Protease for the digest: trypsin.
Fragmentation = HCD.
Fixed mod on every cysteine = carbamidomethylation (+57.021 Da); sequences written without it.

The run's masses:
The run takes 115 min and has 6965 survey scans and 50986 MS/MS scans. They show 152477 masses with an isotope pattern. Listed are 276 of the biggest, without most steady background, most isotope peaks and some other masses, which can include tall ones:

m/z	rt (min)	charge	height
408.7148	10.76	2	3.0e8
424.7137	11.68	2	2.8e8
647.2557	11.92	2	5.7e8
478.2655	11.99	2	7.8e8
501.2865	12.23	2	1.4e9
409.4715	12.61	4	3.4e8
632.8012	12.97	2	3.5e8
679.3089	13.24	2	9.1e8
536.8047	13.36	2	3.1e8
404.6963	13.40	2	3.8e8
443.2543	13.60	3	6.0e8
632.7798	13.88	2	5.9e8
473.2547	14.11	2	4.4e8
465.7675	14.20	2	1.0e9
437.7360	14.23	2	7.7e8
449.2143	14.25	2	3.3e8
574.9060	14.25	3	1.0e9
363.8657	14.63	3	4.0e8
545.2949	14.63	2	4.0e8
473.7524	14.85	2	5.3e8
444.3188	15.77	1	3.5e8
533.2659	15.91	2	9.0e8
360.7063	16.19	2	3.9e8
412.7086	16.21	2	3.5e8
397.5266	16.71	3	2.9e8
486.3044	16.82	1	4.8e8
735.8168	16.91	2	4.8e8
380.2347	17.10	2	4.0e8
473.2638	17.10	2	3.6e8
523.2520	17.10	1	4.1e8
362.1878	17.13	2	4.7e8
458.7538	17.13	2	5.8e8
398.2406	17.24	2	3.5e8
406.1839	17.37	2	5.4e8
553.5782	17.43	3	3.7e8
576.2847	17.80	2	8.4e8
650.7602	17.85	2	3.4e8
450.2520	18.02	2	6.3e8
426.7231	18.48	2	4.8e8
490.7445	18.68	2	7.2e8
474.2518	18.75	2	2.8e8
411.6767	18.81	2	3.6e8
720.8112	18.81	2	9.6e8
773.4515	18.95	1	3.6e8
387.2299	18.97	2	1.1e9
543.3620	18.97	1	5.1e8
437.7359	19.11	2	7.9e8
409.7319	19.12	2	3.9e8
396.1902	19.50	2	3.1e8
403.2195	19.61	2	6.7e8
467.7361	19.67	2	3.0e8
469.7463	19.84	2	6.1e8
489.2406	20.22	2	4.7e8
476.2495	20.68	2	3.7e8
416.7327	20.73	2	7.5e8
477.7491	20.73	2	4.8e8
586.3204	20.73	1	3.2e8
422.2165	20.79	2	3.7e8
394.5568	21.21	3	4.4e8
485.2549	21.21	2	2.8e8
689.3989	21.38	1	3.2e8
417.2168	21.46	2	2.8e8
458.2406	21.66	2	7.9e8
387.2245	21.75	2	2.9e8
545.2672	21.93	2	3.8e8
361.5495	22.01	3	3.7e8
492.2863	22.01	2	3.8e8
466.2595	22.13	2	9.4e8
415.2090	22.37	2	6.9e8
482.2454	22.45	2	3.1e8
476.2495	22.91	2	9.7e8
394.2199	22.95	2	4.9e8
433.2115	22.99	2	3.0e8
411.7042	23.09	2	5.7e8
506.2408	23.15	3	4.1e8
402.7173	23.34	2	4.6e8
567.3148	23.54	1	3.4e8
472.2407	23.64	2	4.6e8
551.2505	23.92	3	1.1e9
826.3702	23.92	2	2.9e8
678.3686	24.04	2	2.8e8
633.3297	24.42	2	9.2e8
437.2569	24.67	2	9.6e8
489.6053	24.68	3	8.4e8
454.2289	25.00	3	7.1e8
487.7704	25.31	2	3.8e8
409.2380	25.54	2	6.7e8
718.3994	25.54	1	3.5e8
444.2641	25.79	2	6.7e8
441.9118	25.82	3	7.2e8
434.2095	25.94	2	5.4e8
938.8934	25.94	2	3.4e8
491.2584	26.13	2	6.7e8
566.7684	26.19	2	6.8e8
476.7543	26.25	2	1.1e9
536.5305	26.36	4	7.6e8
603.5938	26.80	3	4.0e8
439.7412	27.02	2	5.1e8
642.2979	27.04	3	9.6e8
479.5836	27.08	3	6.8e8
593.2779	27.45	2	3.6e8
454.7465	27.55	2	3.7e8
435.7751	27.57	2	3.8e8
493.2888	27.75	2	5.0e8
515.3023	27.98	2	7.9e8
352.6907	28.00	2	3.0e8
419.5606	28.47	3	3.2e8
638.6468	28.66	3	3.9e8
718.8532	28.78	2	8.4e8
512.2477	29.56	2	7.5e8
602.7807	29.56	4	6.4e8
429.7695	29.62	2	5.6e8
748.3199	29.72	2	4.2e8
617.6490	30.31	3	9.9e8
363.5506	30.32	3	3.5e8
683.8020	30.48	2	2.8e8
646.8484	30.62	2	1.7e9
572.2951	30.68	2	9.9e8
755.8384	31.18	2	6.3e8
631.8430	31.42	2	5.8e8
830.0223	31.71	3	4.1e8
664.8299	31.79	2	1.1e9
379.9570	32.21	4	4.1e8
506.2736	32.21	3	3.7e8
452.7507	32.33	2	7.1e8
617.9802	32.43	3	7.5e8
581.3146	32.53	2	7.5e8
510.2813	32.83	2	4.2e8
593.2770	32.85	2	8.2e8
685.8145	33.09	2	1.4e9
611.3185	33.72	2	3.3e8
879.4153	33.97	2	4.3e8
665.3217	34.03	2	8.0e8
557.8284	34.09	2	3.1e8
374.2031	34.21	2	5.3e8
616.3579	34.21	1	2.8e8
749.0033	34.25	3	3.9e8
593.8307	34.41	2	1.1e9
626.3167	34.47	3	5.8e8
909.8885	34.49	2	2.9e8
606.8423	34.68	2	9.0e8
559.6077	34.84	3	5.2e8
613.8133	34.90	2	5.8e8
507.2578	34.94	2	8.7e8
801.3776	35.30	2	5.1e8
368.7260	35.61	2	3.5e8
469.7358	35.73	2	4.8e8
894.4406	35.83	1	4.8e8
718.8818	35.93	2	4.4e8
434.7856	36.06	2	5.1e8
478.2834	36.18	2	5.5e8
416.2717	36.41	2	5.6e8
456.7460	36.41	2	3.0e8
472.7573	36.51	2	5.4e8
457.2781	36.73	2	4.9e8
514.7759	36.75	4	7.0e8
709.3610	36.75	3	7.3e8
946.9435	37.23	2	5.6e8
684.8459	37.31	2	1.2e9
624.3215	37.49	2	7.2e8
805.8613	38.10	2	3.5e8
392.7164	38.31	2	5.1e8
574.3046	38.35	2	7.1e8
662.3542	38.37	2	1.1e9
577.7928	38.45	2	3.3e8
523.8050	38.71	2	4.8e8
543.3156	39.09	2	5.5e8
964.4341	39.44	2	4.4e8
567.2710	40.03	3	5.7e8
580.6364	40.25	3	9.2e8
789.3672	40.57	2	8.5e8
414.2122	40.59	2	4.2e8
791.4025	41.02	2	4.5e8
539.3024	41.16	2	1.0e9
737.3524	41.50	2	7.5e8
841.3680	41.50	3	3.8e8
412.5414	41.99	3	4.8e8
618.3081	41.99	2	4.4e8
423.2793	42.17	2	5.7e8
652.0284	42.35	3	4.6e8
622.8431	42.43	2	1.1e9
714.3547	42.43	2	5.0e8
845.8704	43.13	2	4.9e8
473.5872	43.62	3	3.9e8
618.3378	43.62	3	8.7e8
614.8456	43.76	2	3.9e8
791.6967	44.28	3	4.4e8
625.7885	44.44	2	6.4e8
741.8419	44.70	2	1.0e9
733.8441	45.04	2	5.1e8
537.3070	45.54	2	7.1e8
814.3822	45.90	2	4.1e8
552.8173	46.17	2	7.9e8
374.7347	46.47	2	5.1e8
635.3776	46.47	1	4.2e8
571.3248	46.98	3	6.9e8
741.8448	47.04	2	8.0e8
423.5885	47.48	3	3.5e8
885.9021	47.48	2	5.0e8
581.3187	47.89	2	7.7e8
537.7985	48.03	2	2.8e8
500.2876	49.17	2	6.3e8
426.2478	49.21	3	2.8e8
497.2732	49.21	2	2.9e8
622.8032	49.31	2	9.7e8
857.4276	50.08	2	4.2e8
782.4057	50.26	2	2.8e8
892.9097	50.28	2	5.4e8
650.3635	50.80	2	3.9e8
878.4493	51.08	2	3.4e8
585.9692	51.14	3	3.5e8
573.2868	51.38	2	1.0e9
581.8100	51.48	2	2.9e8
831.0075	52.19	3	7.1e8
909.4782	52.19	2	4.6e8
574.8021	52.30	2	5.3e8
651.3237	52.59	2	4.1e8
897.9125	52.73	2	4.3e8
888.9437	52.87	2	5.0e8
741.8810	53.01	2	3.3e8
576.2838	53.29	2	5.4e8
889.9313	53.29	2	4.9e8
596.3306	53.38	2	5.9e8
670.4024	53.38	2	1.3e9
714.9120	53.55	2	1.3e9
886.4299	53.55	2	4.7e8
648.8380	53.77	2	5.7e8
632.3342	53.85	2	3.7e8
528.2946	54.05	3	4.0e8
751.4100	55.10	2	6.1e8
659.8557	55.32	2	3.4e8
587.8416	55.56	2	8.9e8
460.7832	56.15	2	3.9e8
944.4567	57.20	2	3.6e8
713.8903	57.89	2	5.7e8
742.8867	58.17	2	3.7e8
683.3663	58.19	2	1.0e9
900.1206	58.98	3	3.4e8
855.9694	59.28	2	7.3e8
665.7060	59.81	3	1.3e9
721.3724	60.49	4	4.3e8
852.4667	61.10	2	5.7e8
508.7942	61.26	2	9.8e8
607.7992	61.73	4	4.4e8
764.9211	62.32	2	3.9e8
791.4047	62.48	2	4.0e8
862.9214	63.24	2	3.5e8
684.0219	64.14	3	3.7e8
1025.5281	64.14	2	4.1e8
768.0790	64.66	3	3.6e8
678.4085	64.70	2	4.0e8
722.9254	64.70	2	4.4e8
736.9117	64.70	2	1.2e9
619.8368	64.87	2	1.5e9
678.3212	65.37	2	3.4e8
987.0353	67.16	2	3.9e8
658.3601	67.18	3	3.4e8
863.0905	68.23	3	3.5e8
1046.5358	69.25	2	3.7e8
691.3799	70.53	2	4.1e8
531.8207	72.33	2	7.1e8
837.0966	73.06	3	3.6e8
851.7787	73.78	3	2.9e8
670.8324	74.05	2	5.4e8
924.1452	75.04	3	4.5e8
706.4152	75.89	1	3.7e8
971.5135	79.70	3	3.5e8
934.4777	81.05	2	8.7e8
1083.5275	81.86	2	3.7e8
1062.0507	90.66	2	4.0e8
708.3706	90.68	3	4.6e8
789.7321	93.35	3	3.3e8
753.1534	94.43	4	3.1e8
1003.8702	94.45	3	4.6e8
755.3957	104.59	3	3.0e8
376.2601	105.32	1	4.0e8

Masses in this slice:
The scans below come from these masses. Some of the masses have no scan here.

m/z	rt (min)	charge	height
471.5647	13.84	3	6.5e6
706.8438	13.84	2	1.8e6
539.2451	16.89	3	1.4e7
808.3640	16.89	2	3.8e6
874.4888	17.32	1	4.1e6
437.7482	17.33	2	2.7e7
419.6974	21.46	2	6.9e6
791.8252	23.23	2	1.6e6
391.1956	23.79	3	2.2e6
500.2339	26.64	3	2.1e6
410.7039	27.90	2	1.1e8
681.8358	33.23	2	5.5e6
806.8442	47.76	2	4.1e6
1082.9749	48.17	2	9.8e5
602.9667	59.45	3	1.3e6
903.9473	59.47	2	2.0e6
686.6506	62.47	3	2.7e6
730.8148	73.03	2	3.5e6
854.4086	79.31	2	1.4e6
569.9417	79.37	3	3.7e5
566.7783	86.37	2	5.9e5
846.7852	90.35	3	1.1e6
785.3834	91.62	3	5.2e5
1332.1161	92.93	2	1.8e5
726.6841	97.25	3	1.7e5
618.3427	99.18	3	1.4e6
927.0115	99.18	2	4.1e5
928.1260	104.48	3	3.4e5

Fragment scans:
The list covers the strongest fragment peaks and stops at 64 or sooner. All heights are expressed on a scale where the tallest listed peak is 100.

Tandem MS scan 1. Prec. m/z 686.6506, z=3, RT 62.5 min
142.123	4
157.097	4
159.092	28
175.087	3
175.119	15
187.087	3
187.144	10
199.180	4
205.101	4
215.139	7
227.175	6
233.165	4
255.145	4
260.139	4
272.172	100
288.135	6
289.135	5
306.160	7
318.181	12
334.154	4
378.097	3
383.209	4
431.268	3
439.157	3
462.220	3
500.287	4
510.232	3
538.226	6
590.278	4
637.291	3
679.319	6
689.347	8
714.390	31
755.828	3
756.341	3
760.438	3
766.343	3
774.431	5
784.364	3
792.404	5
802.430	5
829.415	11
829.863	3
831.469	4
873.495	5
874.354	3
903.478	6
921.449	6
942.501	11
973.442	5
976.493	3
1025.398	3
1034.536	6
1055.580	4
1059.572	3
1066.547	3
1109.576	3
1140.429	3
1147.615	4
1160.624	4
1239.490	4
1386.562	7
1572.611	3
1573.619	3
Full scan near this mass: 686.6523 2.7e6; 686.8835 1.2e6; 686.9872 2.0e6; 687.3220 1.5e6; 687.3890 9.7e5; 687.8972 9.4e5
Peak annotations: y1 = 175.119, y2 = 272.172, y8 = 973.442, y13++ = 755.828, b2 = 215.139, y2-NH3 = 255.145, b3-H2O = 383.209, a2 = 187.144, DEGH internal = 439.157, imm. W = 159.092
Likeliest peptide: LTWFVDEGHVEGWDDPR
Conf.: very likely, 90%
Apparently also in the isolation window: GLFIIDPSQNLR (2+, m/z 686.88): b3 = 318.181, b4 = 431.268, y6 = 714.390, y7 = 829.415, y8 = 942.501, y9 = 1055.580

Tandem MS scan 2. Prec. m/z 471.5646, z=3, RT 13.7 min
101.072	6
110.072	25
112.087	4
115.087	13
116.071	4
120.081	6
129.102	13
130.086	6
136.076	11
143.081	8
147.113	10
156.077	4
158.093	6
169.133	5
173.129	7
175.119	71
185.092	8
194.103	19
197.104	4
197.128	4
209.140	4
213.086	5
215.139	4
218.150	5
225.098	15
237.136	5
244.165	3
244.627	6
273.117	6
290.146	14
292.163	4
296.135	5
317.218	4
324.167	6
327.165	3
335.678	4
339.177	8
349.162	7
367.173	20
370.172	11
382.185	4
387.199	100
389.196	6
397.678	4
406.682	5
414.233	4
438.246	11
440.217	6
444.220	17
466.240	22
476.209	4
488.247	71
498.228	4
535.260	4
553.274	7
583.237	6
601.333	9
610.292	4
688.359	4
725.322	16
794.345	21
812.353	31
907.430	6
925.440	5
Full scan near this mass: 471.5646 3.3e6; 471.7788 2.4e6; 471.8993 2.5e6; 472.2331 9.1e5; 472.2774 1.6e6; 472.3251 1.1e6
Peak annotations: y1 = 175.119, y2 = 290.146, y3 = 387.199, y3++ = 194.103, y4 = 488.247, y4++ = 244.627, y5 = 601.333, y6 = 688.359, b2 = 143.081, b4 = 367.173, b5 = 466.240, b6 = 553.274, b7 = 610.292, b8 = 725.322, b9 = 812.353, b9++ = 406.682, b10 = 925.440, y1-NH3 = 158.093, y2-NH3 = 273.117, y3-NH3 = 370.172, y5-H2O++ = 292.163, y6-H2O++ = 335.678, b4-H2O = 349.162, b6-H2O = 535.260, b9-H2O = 794.345, b9-H2O++ = 397.678, b10-H2O = 907.430, a2 = 115.087, a4 = 339.177, a5 = 438.246, PD-CO internal = 185.092, SH-CO internal = 197.104, LT-H2O internal = 197.128, HV-CO internal = 209.140, PD internal = 213.086, LT internal = 215.139, SH internal = 225.098, HV internal = 237.136, ASH internal = 296.135, SHV internal = 324.167, imm. H = 110.072, imm. R-NH3 = 112.087
Likeliest peptide: AASHVSGDSLTPDR
Conf.: near certain, 99%

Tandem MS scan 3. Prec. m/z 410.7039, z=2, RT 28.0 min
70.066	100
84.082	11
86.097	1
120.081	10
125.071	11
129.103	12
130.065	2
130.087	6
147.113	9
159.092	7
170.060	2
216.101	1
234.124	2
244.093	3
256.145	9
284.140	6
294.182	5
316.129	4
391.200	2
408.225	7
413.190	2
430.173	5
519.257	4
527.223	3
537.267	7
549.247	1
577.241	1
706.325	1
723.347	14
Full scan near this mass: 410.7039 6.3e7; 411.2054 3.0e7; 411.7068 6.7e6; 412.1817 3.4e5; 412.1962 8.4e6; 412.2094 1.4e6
Peak annotations: y1 = 147.113, y2 = 294.182, y6 = 723.347, b4 = 430.173, b5 = 527.223, y1-H2O = 129.103, y1-NH3 = 130.087, y6-NH3 = 706.325, imm. P = 70.066, imm. K-NH3 = 84.082, imm. F = 120.081
Likeliest peptide: PATCPFK
Conf.: likely, 75%
Lower-ranked matches: PWFAGDK [long shot, 10%]
The evidence is split between these peptides.

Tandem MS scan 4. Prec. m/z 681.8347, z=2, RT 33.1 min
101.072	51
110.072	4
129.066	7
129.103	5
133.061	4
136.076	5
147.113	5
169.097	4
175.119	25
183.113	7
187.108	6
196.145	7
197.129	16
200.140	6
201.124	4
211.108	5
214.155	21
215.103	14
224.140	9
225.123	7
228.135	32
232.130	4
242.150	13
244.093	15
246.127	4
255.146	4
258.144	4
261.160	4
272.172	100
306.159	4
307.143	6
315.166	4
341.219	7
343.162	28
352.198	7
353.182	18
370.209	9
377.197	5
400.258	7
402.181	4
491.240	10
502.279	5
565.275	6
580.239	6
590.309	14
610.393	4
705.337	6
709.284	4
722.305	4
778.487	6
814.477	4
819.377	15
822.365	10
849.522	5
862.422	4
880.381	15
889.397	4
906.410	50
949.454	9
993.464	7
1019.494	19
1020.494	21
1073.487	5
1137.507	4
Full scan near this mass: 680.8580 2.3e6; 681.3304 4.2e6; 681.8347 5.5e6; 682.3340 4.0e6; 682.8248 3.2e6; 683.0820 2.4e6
Peak annotations: y1 = 175.119, y2 = 272.172, y6 = 722.305, y8 = 880.381, y9 = 993.464, b2 = 242.150, b3 = 370.209, y2-NH3 = 255.146, b2-H2O = 224.140, b2-NH3 = 225.123, b3-H2O = 352.198, b3-NH3 = 353.182, b10-H2O = 1073.487, a1 = 101.072, a2 = 214.155, imm. Y = 136.076
Likeliest peptide: QLQIGTGYDDPR
Conf.: near certain, 99%

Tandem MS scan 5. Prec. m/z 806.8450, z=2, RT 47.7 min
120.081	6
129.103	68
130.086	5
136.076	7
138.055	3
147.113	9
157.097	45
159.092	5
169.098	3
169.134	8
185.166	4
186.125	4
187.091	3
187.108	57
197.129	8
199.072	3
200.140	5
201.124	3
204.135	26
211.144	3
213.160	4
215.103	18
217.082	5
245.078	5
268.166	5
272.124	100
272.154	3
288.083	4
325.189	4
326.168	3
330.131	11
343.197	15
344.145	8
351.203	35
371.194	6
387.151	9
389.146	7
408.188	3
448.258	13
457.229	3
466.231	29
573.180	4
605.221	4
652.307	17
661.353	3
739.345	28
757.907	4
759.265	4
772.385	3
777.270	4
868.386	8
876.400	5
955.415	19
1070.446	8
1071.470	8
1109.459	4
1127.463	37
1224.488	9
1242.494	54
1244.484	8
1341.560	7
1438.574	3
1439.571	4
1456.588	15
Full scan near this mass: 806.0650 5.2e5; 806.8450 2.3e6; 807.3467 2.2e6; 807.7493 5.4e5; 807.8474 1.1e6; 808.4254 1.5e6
Peak annotations: y1 = 147.113, y2 = 204.135, y3 = 351.203, y4 = 466.231, y5 = 652.307, y6 = 739.345, y7 = 868.386, y8 = 955.415, y9 = 1070.446, y10 = 1127.463, y11 = 1242.494, y12 = 1341.560, y13 = 1456.588, b2 = 157.097, b3 = 272.124, b4 = 371.194, y1-NH3 = 130.086, y2-H2O = 186.125, y2-NH3 = 187.108, y10-H2O = 1109.459, y11-H2O = 1224.488, y13-H2O = 1438.574, y13-NH3 = 1439.571, a2 = 129.103, a4 = 343.197, SE-H2O internal = 199.072, VD internal = 215.103, SE internal = 217.082, DGD internal = 288.083, DVD internal = 330.131, DVDG internal = 387.151, SWD internal = 389.146, imm. F = 120.081, imm. W = 159.092
Likeliest peptide: GVDVDGDSESWDFGK
Conf.: near certain, 99%

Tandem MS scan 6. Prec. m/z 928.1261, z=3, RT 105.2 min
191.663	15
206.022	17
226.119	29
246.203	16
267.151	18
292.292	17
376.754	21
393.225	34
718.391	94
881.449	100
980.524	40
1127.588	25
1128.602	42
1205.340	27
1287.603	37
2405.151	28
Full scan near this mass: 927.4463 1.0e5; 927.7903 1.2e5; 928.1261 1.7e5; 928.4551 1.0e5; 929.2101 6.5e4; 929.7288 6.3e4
Peak annotations: -
Likeliest peptide: no reliable match

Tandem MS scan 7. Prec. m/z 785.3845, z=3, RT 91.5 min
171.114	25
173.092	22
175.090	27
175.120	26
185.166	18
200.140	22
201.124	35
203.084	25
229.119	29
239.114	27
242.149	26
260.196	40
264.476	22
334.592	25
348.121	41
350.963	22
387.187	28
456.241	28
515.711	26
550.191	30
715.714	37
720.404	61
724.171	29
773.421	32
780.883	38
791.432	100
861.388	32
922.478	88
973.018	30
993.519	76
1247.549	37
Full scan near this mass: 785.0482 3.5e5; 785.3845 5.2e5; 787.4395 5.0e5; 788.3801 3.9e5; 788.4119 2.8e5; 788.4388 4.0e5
Peak annotations: y2 = 260.196, y6 = 720.404, y7 = 791.432, y8 = 922.478, y9 = 993.519, b2 = 229.119, b4 = 387.187, b13 = 1247.549, y7-H2O = 773.421, a2 = 201.124, IG internal = 171.114, AT internal = 173.092, AM-CO internal = 175.090, AM internal = 203.084, AGL internal = 242.149, TMD internal = 348.121
Likeliest peptide: LDGTIGCMVN[Deamidated]GAGLAMATMDIIK with an M+1 precursor
Conf.: very likely, 90%

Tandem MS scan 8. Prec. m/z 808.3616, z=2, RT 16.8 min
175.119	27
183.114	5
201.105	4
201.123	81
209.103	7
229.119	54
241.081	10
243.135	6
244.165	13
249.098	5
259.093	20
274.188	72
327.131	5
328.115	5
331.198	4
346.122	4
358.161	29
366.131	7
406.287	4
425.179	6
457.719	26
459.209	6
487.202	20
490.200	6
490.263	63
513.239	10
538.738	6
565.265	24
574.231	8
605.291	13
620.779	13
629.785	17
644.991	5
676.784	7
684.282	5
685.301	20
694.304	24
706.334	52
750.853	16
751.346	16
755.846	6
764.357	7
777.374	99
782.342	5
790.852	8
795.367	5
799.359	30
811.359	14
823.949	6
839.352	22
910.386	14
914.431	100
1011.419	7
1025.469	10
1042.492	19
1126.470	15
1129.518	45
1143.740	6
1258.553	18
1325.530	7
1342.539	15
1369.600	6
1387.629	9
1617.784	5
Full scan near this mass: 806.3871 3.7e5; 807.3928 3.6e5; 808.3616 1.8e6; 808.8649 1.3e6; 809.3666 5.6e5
Peak annotations: y1 = 175.119, y2 = 274.188, y4 = 490.263, y5 = 605.291, y6 = 706.334, y7 = 777.374, y8 = 914.431, y8++ = 457.719, y9 = 1042.492, y10 = 1129.518, y10++ = 565.265, y11 = 1258.553, y11++ = 629.785, y12++ = 694.304, y13++ = 750.853, b2 = 229.119, b3 = 358.161, b4 = 487.202, b5 = 574.231, b7 = 839.352, b8 = 910.386, b10 = 1126.470, b12 = 1342.539, y9-NH3 = 1025.469, y9-NH3++ = 513.239, y11-H2O++ = 620.779, y12-H2O = 1369.600, y12-H2O++ = 685.301, b6-H2O = 684.282, a2 = 201.123, a4 = 459.209, a7 = 811.359, precursor-H2O++ = 799.359, HA internal = 209.103, EE-H2O internal = 241.081, LE internal = 243.135, EE internal = 259.093, EES-H2O internal = 328.115, EES internal = 346.122, HATD internal = 425.179
Likeliest peptide: DLEESQHATDSEVR
Conf.: near certain, 99%

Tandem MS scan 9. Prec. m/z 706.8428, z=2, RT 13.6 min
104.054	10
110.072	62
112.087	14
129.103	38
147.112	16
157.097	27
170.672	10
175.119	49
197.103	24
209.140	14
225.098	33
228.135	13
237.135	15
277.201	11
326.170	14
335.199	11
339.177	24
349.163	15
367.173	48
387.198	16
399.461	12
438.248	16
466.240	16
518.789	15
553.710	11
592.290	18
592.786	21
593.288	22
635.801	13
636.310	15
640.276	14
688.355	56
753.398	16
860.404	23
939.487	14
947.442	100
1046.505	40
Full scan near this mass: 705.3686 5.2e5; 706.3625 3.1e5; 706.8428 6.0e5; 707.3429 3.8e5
The same neutral mass as scan 2, at another charge and at about the same time. Shared peaks include scan 2's b4, b5, y1, y3 and y6.
Peak annotations: y1 = 175.119, y3 = 387.198, y6 = 688.355, y8 = 860.404, y9 = 947.442, y10 = 1046.505, y11++ = 592.290, y12++ = 635.801, b4 = 367.173, b5 = 466.240, b4-H2O = 349.163, a4 = 339.177, a5 = 438.248, SH-CO internal = 197.103, HV-CO internal = 209.140, SH internal = 225.098, HV internal = 237.135, imm. H = 110.072, imm. R-NH3 = 112.087, y11++ M+1 = 592.786, y11++ M+2 = 593.288
Likeliest peptide: AASHVSGDSLTPDR
Conf.: near certain, 99%

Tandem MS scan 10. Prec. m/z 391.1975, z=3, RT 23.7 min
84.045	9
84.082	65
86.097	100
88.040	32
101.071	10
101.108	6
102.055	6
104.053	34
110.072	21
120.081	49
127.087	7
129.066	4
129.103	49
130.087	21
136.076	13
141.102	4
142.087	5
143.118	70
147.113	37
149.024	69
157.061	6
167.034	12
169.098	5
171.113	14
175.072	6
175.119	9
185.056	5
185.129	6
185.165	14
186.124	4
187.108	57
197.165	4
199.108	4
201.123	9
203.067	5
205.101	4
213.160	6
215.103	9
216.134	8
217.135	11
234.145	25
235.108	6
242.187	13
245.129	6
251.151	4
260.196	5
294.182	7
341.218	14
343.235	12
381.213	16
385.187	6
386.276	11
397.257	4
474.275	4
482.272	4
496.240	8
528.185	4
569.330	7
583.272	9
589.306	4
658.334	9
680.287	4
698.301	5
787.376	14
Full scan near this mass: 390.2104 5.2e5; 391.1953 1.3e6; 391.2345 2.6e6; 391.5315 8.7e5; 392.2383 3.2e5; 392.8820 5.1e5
Peak annotations: y1 = 147.113, y2 = 234.145, y3 = 381.213, y4 = 496.240, y5 = 583.272, y6 = 698.301, b2 = 242.187, b3 = 343.235, b4 = 474.275, b5 = 589.306, y1-H2O = 129.103, y1-NH3 = 130.087, y2-H2O = 216.134, y6-H2O = 680.287, a1 = 101.108, precursor-H2O+++ = 385.187, imm. K-NH3 = 84.082, imm. L/I = 86.097, imm. D = 88.040, imm. M = 104.053, imm. F = 120.081
Likeliest peptide: KLTMDSDFSK
Conf.: very likely, 90%

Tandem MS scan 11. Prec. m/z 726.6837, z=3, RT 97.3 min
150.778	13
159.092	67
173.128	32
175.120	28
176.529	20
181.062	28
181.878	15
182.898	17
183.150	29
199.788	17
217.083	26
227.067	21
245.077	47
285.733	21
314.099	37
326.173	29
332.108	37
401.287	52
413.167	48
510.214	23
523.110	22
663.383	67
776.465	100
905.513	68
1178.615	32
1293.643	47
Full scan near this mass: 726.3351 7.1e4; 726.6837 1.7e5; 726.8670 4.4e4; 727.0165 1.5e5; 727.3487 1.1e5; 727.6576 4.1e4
Peak annotations: y1 = 175.120, y3 = 401.287, y5 = 663.383, y6 = 776.465, y7 = 905.513, y9 = 1178.615, y10 = 1293.643, b2 = 245.077, b3 = 332.108, b2-H2O = 227.067, b3-H2O = 314.099, b4-H2O = 413.167, a2 = 217.083, DPI internal = 326.173, imm. W = 159.092
Likeliest peptide: DESVEDPIDSWEIFDLIR
Conf.: near certain, 99%

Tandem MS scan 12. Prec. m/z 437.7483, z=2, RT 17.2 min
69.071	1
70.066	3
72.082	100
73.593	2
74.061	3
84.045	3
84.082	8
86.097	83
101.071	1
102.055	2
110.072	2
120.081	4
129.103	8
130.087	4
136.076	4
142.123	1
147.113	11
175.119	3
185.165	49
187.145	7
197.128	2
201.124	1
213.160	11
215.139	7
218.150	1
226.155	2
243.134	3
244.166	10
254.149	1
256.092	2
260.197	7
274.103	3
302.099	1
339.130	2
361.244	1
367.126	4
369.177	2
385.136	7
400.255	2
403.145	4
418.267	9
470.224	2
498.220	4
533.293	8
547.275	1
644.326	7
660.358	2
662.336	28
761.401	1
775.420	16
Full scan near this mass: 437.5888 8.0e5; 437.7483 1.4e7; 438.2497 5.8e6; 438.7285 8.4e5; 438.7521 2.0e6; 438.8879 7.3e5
Peak annotations: y1 = 147.113, y2 = 260.197, y3 = 361.244, y4 = 418.267, y5 = 533.293, y6 = 662.336, y7 = 775.420, b2 = 213.160, y1-H2O = 129.103, y1-NH3 = 130.087, y4-H2O = 400.255, y4-NH3++ = 201.124, y6-H2O = 644.326, a2 = 185.165, TI-CO internal = 187.145, TI-H2O internal = 197.128, TI internal = 215.139, LE internal = 243.134, DGT-H2O internal = 256.092, DGT internal = 274.103, EDG internal = 302.099, EDGT internal = 403.145, imm. V = 72.082, imm. T = 74.061, imm. E-H2O = 84.045, imm. K-NH3 = 84.082, imm. L/I = 86.097, imm. E = 102.055
Likeliest peptide: VLEDGTIK
Conf.: near certain, 99%

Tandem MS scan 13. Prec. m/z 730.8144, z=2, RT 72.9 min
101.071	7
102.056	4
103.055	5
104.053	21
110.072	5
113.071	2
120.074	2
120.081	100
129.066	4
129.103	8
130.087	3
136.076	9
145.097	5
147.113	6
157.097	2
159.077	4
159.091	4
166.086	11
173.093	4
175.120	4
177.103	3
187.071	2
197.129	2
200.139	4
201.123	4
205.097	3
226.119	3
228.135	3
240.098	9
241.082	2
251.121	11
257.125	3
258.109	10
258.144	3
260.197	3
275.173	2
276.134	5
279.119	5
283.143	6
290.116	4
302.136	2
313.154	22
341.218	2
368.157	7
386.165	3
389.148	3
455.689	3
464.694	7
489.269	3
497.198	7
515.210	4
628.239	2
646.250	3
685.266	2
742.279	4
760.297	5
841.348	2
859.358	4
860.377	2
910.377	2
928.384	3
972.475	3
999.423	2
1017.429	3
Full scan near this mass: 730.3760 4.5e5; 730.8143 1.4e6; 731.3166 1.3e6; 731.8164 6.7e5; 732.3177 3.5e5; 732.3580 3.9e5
Peak annotations: y1 = 166.086, y2 = 313.154, b2 = 258.109, b3 = 386.165, b4 = 515.210, b5 = 646.250, b7 = 760.297, b8 = 859.358, b10 = 1017.429, b2-H2O = 240.098, b2-NH3 = 241.082, b3-H2O = 368.157, b4-H2O = 497.198, b5-H2O = 628.239, b6-H2O = 685.266, b7-H2O = 742.279, b8-H2O = 841.348, b9-H2O = 928.384, b10-H2O = 999.423, a1 = 102.056, GV-CO internal = 129.103, GV internal = 157.097, SA internal = 159.077, QQ internal = 257.125, VSA internal = 258.144, SAM internal = 290.116, QEM internal = 389.148, imm. Q = 101.071, imm. M = 104.053, imm. F = 120.081
Likeliest peptide: EQQEMGGVSAMFF
Conf.: near certain, 99%

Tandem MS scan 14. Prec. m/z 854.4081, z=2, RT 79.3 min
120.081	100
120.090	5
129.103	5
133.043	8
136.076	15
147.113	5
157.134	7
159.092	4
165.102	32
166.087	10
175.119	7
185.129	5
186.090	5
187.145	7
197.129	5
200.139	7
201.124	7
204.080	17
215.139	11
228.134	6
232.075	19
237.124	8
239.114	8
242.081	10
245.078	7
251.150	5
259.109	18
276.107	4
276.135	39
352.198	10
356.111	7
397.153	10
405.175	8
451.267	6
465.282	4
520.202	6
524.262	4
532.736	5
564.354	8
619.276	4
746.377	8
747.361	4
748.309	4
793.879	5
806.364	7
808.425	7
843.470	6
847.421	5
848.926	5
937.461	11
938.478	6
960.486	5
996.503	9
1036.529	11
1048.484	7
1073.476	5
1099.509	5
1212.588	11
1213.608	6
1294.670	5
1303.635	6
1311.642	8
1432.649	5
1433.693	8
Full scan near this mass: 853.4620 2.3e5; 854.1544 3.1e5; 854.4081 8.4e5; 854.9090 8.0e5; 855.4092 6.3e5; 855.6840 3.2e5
Peak annotations: y1 = 166.087, y2 = 237.124, y3 = 397.153, y6 = 746.377, y7 = 847.421, y8 = 960.486, y11 = 1303.635, b2 = 276.135, b3 = 405.175, b4 = 520.202, b6 = 748.309, b9 = 1099.509, b10 = 1212.588, b11 = 1311.642, b2-NH3 = 259.109, LT-CO internal = 187.145, LT-H2O internal = 197.129, CA-CO internal = 204.080, LT internal = 215.139, CA internal = 232.075, TH internal = 239.114, ED internal = 245.078, HL internal = 251.150, LTH internal = 352.198, VLTH internal = 451.267, LTHL internal = 465.282, imm. F = 120.081, imm. C(cam) = 133.043
Likeliest peptide: FQEDEVLTHLVCAF
Conf.: near certain, 99%

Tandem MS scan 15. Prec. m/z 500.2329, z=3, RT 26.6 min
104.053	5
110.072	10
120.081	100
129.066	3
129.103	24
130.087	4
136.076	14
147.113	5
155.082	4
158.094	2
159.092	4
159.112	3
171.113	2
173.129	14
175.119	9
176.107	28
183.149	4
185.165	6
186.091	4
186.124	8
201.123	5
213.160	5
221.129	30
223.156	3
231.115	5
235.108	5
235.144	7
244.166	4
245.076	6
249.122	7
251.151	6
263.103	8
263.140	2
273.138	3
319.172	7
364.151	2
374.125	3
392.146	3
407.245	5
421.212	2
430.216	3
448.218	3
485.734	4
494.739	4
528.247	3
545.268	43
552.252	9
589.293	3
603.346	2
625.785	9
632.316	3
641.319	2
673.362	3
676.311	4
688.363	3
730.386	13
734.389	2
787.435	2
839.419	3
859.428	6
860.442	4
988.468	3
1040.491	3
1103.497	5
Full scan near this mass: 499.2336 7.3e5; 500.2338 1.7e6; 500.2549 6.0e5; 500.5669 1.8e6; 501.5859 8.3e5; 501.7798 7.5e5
Peak annotations: y1 = 175.119, y3 = 319.172, y4 = 448.218, y5 = 545.268, y5++ = 273.138, y6 = 673.362, y7 = 730.386, y8 = 859.428, y8++ = 430.216, y9 = 988.468, y9++ = 494.739, y10 = 1103.497, y10++ = 552.252, y11++ = 625.785, y12++ = 676.311, b2 = 249.122, y1-NH3 = 158.094, y5-NH3 = 528.247, y8-H2O++ = 421.212, y9-H2O++ = 485.734, b2-H2O = 231.115, a2 = 221.129, GK internal = 186.124, FD-CO internal = 235.108, DE internal = 245.076, FD internal = 263.103, TFD internal = 364.151, FDE internal = 392.146, imm. F = 120.081
Likeliest peptide: FTFDEEGKPEGSR
Conf.: near certain, 99%

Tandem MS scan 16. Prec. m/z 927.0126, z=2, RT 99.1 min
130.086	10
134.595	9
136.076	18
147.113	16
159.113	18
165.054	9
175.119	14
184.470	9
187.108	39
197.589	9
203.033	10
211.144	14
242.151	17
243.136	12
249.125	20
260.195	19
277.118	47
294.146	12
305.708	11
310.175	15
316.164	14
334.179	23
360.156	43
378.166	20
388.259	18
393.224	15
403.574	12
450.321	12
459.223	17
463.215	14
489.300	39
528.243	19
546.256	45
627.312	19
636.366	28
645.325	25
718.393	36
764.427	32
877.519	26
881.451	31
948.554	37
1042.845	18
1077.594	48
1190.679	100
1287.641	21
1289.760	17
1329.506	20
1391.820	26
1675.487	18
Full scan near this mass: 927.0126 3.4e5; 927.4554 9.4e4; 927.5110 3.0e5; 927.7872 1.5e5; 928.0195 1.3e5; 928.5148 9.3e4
Peak annotations: y1 = 147.113, y2 = 260.195, y3 = 388.259, y4 = 489.300, y5 = 636.366, y6 = 764.427, y7 = 877.519, y8 = 948.554, y9 = 1077.594, y10 = 1190.679, y11 = 1289.760, b2 = 187.108, b3 = 334.179, b4 = 463.215, y1-NH3 = 130.086, b3-H2O = 316.164, b5-H2O = 546.256, b6-H2O = 645.325, a2 = 159.113, LQ internal = 242.151, LE internal = 243.136, FT internal = 249.125, FE internal = 277.118, FET-H2O internal = 360.156, FET internal = 378.166
Likeliest peptide: SVFETVLEALQFTQIK
Conf.: near certain, 99%

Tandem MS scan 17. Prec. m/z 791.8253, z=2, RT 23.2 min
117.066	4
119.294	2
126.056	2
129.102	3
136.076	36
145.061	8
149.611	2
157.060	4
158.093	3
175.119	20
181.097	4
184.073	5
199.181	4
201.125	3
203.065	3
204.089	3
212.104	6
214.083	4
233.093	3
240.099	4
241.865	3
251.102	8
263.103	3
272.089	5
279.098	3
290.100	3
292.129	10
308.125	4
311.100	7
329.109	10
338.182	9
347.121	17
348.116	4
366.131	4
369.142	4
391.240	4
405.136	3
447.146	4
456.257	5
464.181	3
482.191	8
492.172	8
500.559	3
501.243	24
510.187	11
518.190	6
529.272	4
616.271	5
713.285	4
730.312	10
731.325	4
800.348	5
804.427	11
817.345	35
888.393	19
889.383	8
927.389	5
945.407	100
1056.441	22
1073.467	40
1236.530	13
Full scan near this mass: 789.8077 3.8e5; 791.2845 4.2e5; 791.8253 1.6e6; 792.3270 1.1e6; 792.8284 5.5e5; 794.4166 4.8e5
Peak annotations: y1 = 175.119, y2 = 338.182, y3 = 501.243, y4 = 616.271, y5 = 730.312, y6 = 817.345, y7 = 888.393, y8 = 945.407, y9 = 1073.467, y10 = 1236.530, b2 = 145.061, b4 = 347.121, b5 = 510.187, y1-NH3 = 158.093, y5-NH3 = 713.285, y8-H2O = 927.389, y9-NH3 = 1056.441, b3-H2O = 214.083, b4-H2O = 329.109, b5-H2O = 492.172, a2 = 117.066, a5 = 482.191, SD internal = 203.065, DY-CO internal = 251.102, SSD-H2O internal = 272.089, DY internal = 279.098, SSD internal = 290.100, YQ internal = 292.129, SDY-H2O internal = 348.116, SDY internal = 366.131, DYQG internal = 464.181, imm. Y = 136.076
Likeliest peptide: GSSDYQGASNDYYR
Conf.: near certain, 99%

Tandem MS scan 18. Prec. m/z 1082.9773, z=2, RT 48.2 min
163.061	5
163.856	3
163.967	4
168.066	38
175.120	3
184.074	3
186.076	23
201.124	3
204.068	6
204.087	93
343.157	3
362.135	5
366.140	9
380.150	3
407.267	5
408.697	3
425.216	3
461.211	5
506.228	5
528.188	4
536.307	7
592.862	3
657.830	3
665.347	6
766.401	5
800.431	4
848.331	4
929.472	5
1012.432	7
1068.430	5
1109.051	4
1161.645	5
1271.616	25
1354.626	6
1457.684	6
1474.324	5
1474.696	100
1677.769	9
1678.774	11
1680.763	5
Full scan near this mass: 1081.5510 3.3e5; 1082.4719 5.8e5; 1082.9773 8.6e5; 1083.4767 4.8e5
Peak annotations: y3 = 407.267, y4 = 536.307, y5 = 665.347, y6 = 766.401, y7 = 929.472, b3 = 343.157, b4 = 506.228, b8 = 1012.432, b7-NH3 = 848.331, a2 = 201.124, HexNAc-2H2O oxonium = 168.066, HexNAc-H2O oxonium = 186.076, HexNAc oxonium = 204.087, HexHexNAc oxonium = 366.140, Hex2HexNAc oxonium = 528.188, Y0 = 1271.616, Y1 = 1474.696, Y2 = 1677.769, Y2 M+1 = 1678.774
Likeliest peptide: DLN[Glycan:HexNAc2Hex3]YTEEFIK with an M+1 precursor
Conf.: very likely, 90%

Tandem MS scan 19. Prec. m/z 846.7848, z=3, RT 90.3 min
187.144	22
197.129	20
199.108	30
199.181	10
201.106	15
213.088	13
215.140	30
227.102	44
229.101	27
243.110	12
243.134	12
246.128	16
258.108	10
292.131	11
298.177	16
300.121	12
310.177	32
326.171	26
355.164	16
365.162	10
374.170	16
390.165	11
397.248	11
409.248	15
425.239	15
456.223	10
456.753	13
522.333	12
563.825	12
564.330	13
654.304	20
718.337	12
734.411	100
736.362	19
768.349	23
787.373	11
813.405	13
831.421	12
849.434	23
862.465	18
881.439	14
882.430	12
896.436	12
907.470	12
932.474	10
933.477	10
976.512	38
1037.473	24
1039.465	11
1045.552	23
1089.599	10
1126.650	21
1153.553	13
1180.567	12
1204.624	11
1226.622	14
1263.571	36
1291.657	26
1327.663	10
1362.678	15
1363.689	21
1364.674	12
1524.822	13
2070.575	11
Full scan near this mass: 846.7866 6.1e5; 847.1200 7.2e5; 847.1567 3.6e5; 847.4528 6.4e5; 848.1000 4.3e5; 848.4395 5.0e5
Peak annotations: y2 = 310.177, y3 = 409.248, y4 = 522.333, y6 = 734.411, y7 = 862.465, y8 = 976.512, y9 = 1089.599, y10 = 1204.624, y11 = 1291.657, b2 = 215.140, b7 = 849.434, b2-H2O = 197.129, b3-H2O = 298.177, b6-H2O = 718.337, b7-H2O = 831.421, b9-H2O = 1045.552, a2 = 187.144, PDL internal = 326.171, PDLV internal = 425.239
Likeliest peptide: LTTYQELLTLASDLNQPDLVYK
Conf.: near certain, 99%

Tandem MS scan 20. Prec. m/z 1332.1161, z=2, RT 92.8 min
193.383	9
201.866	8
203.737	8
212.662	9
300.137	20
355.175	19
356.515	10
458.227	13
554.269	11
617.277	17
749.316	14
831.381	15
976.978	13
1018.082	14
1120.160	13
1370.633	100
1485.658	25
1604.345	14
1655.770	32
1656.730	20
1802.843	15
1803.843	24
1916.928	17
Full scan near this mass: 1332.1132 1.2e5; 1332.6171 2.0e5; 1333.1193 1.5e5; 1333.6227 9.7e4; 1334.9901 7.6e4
Peak annotations: y7 = 831.381, y12 = 1370.633, y13 = 1485.658, y15 = 1655.770, y16 = 1802.843, b3 = 300.137, PAW internal = 355.175, PAWFD internal = 617.277, y16 M+1 = 1803.843
Likeliest peptide: MPAWFDLFGLDPNAQEDEQGINR
Conf.: very likely, 90%

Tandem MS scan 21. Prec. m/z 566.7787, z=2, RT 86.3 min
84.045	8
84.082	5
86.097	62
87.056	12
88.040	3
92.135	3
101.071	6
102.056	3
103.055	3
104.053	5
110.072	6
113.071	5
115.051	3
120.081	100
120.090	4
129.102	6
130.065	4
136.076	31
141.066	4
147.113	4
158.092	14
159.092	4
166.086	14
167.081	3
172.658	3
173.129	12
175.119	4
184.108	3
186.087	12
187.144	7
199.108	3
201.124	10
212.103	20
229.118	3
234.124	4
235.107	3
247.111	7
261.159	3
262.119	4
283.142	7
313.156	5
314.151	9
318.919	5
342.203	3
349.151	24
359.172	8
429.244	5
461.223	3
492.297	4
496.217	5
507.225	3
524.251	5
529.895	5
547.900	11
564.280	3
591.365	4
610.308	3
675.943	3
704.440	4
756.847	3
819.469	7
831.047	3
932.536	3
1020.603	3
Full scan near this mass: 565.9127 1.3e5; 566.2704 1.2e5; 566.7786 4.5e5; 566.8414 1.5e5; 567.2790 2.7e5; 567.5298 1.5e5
Peak annotations: y1 = 166.086, y2 = 313.156, y4 = 524.251, b2 = 186.087, b3 = 349.151, b4 = 496.217, y4-NH3 = 507.225, a1 = 87.056, a2 = 158.092, PN-CO internal = 184.108, PN internal = 212.103, NF-CO internal = 234.124, AY internal = 235.107, FL internal = 261.159, NF internal = 262.119, PNF internal = 359.172, imm. L/I = 86.097, imm. F = 120.081, imm. Y = 136.076
Likeliest peptide: NAYFLPNFF
Conf.: near certain, 99%

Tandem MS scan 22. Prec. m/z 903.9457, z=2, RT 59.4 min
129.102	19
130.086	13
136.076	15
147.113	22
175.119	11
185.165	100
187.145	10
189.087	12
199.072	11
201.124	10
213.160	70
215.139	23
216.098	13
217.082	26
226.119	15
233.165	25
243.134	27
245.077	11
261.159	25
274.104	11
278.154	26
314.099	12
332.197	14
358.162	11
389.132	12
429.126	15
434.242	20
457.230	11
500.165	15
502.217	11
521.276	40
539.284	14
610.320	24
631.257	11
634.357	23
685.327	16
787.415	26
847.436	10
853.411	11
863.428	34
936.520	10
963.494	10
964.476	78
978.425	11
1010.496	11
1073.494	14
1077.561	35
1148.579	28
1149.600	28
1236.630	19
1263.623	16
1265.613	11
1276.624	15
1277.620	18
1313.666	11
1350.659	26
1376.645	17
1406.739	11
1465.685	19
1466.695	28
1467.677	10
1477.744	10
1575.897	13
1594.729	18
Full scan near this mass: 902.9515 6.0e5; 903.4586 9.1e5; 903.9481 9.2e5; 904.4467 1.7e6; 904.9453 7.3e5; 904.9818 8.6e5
Peak annotations: y1 = 147.113, y2 = 278.154, y4 = 434.242, y5 = 521.276, y6 = 634.357, y8 = 863.428, y9 = 964.476, y10 = 1077.561, y10++ = 539.284, y12 = 1263.623, y13 = 1350.659, y14 = 1465.685, y15 = 1594.729, b2 = 213.160, b4 = 457.230, y1-H2O = 129.102, y1-NH3 = 130.086, a2 = 185.165, LT-CO internal = 187.145, LS internal = 201.124, LT internal = 215.139, TN internal = 216.098, ED-CO internal = 217.082, LE internal = 243.134, ED internal = 245.077, SDA internal = 274.104, LED internal = 358.162, DSDA internal = 389.132, y14 M+1 = 1466.695
Likeliest peptide: VLEDSDALTNDLSGVMK
Conf.: near certain, 99%

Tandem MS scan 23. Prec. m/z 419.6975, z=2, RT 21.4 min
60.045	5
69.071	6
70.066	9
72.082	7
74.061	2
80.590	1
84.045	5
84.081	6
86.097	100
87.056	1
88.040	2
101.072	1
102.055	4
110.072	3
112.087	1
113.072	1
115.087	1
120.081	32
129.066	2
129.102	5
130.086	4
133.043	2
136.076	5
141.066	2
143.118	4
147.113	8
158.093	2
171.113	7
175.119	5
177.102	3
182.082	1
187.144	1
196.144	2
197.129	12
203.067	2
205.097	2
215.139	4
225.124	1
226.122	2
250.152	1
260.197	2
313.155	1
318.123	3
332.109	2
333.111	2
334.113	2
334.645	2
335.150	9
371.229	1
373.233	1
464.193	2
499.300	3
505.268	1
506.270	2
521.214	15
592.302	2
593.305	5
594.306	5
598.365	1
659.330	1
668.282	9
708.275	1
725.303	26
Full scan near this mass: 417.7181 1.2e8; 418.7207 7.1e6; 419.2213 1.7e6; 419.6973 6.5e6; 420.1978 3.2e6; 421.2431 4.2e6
Peak annotations: y1 = 175.119, y2 = 335.150, y3 = 464.193, y4 = 521.214, y5 = 668.282, y5++ = 334.645, y6 = 725.303, b2 = 171.113, y1-NH3 = 158.093, y2-NH3 = 318.123, y6-NH3 = 708.275, a2 = 143.118, GF-CO internal = 177.102, GF internal = 205.097, imm. E-H2O = 84.045, imm. L/I = 86.097, imm. E = 102.055, imm. R-NH3 = 112.087, imm. F = 120.081, imm. C(cam) = 133.043
Likeliest peptide: IGFGECR
Conf.: near certain, 99%

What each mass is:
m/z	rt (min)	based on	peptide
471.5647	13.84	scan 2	AASHVSGDSLTPDR
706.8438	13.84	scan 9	AASHVSGDSLTPDR
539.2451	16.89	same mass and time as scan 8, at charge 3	DLEESQHATDSEVR
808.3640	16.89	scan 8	DLEESQHATDSEVR
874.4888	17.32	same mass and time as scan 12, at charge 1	VLEDGTIK
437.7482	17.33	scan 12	VLEDGTIK
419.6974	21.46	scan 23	IGFGECR
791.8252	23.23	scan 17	GSSDYQGASNDYYR
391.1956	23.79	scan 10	KLTMDSDFSK
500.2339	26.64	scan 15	FTFDEEGKPEGSR
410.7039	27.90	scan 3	PATCPFK (uncertain)
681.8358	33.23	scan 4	QLQIGTGYDDPR
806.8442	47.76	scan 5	GVDVDGDSESWDFGK
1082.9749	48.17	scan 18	DLN[Glycan:HexNAc2Hex3]YTEEFIK with an M+1 precursor
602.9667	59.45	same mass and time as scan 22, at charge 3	VLEDSDALTNDLSGVMK
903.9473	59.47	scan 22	VLEDSDALTNDLSGVMK
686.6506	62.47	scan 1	LTWFVDEGHVEGWDDPR
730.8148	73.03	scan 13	EQQEMGGVSAMFF
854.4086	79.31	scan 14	FQEDEVLTHLVCAF
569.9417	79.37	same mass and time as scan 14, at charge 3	FQEDEVLTHLVCAF
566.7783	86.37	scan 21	NAYFLPNFF
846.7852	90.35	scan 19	LTTYQELLTLASDLNQPDLVYK
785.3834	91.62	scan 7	LDGTIGCMVN[Deamidated]GAGLAMATMDIIK with an M+1 precursor
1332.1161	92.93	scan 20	MPAWFDLFGLDPNAQEDEQGINR
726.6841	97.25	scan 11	DESVEDPIDSWEIFDLIR
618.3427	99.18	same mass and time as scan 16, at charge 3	SVFETVLEALQFTQIK
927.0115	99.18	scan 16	SVFETVLEALQFTQIK
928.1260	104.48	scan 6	not assigned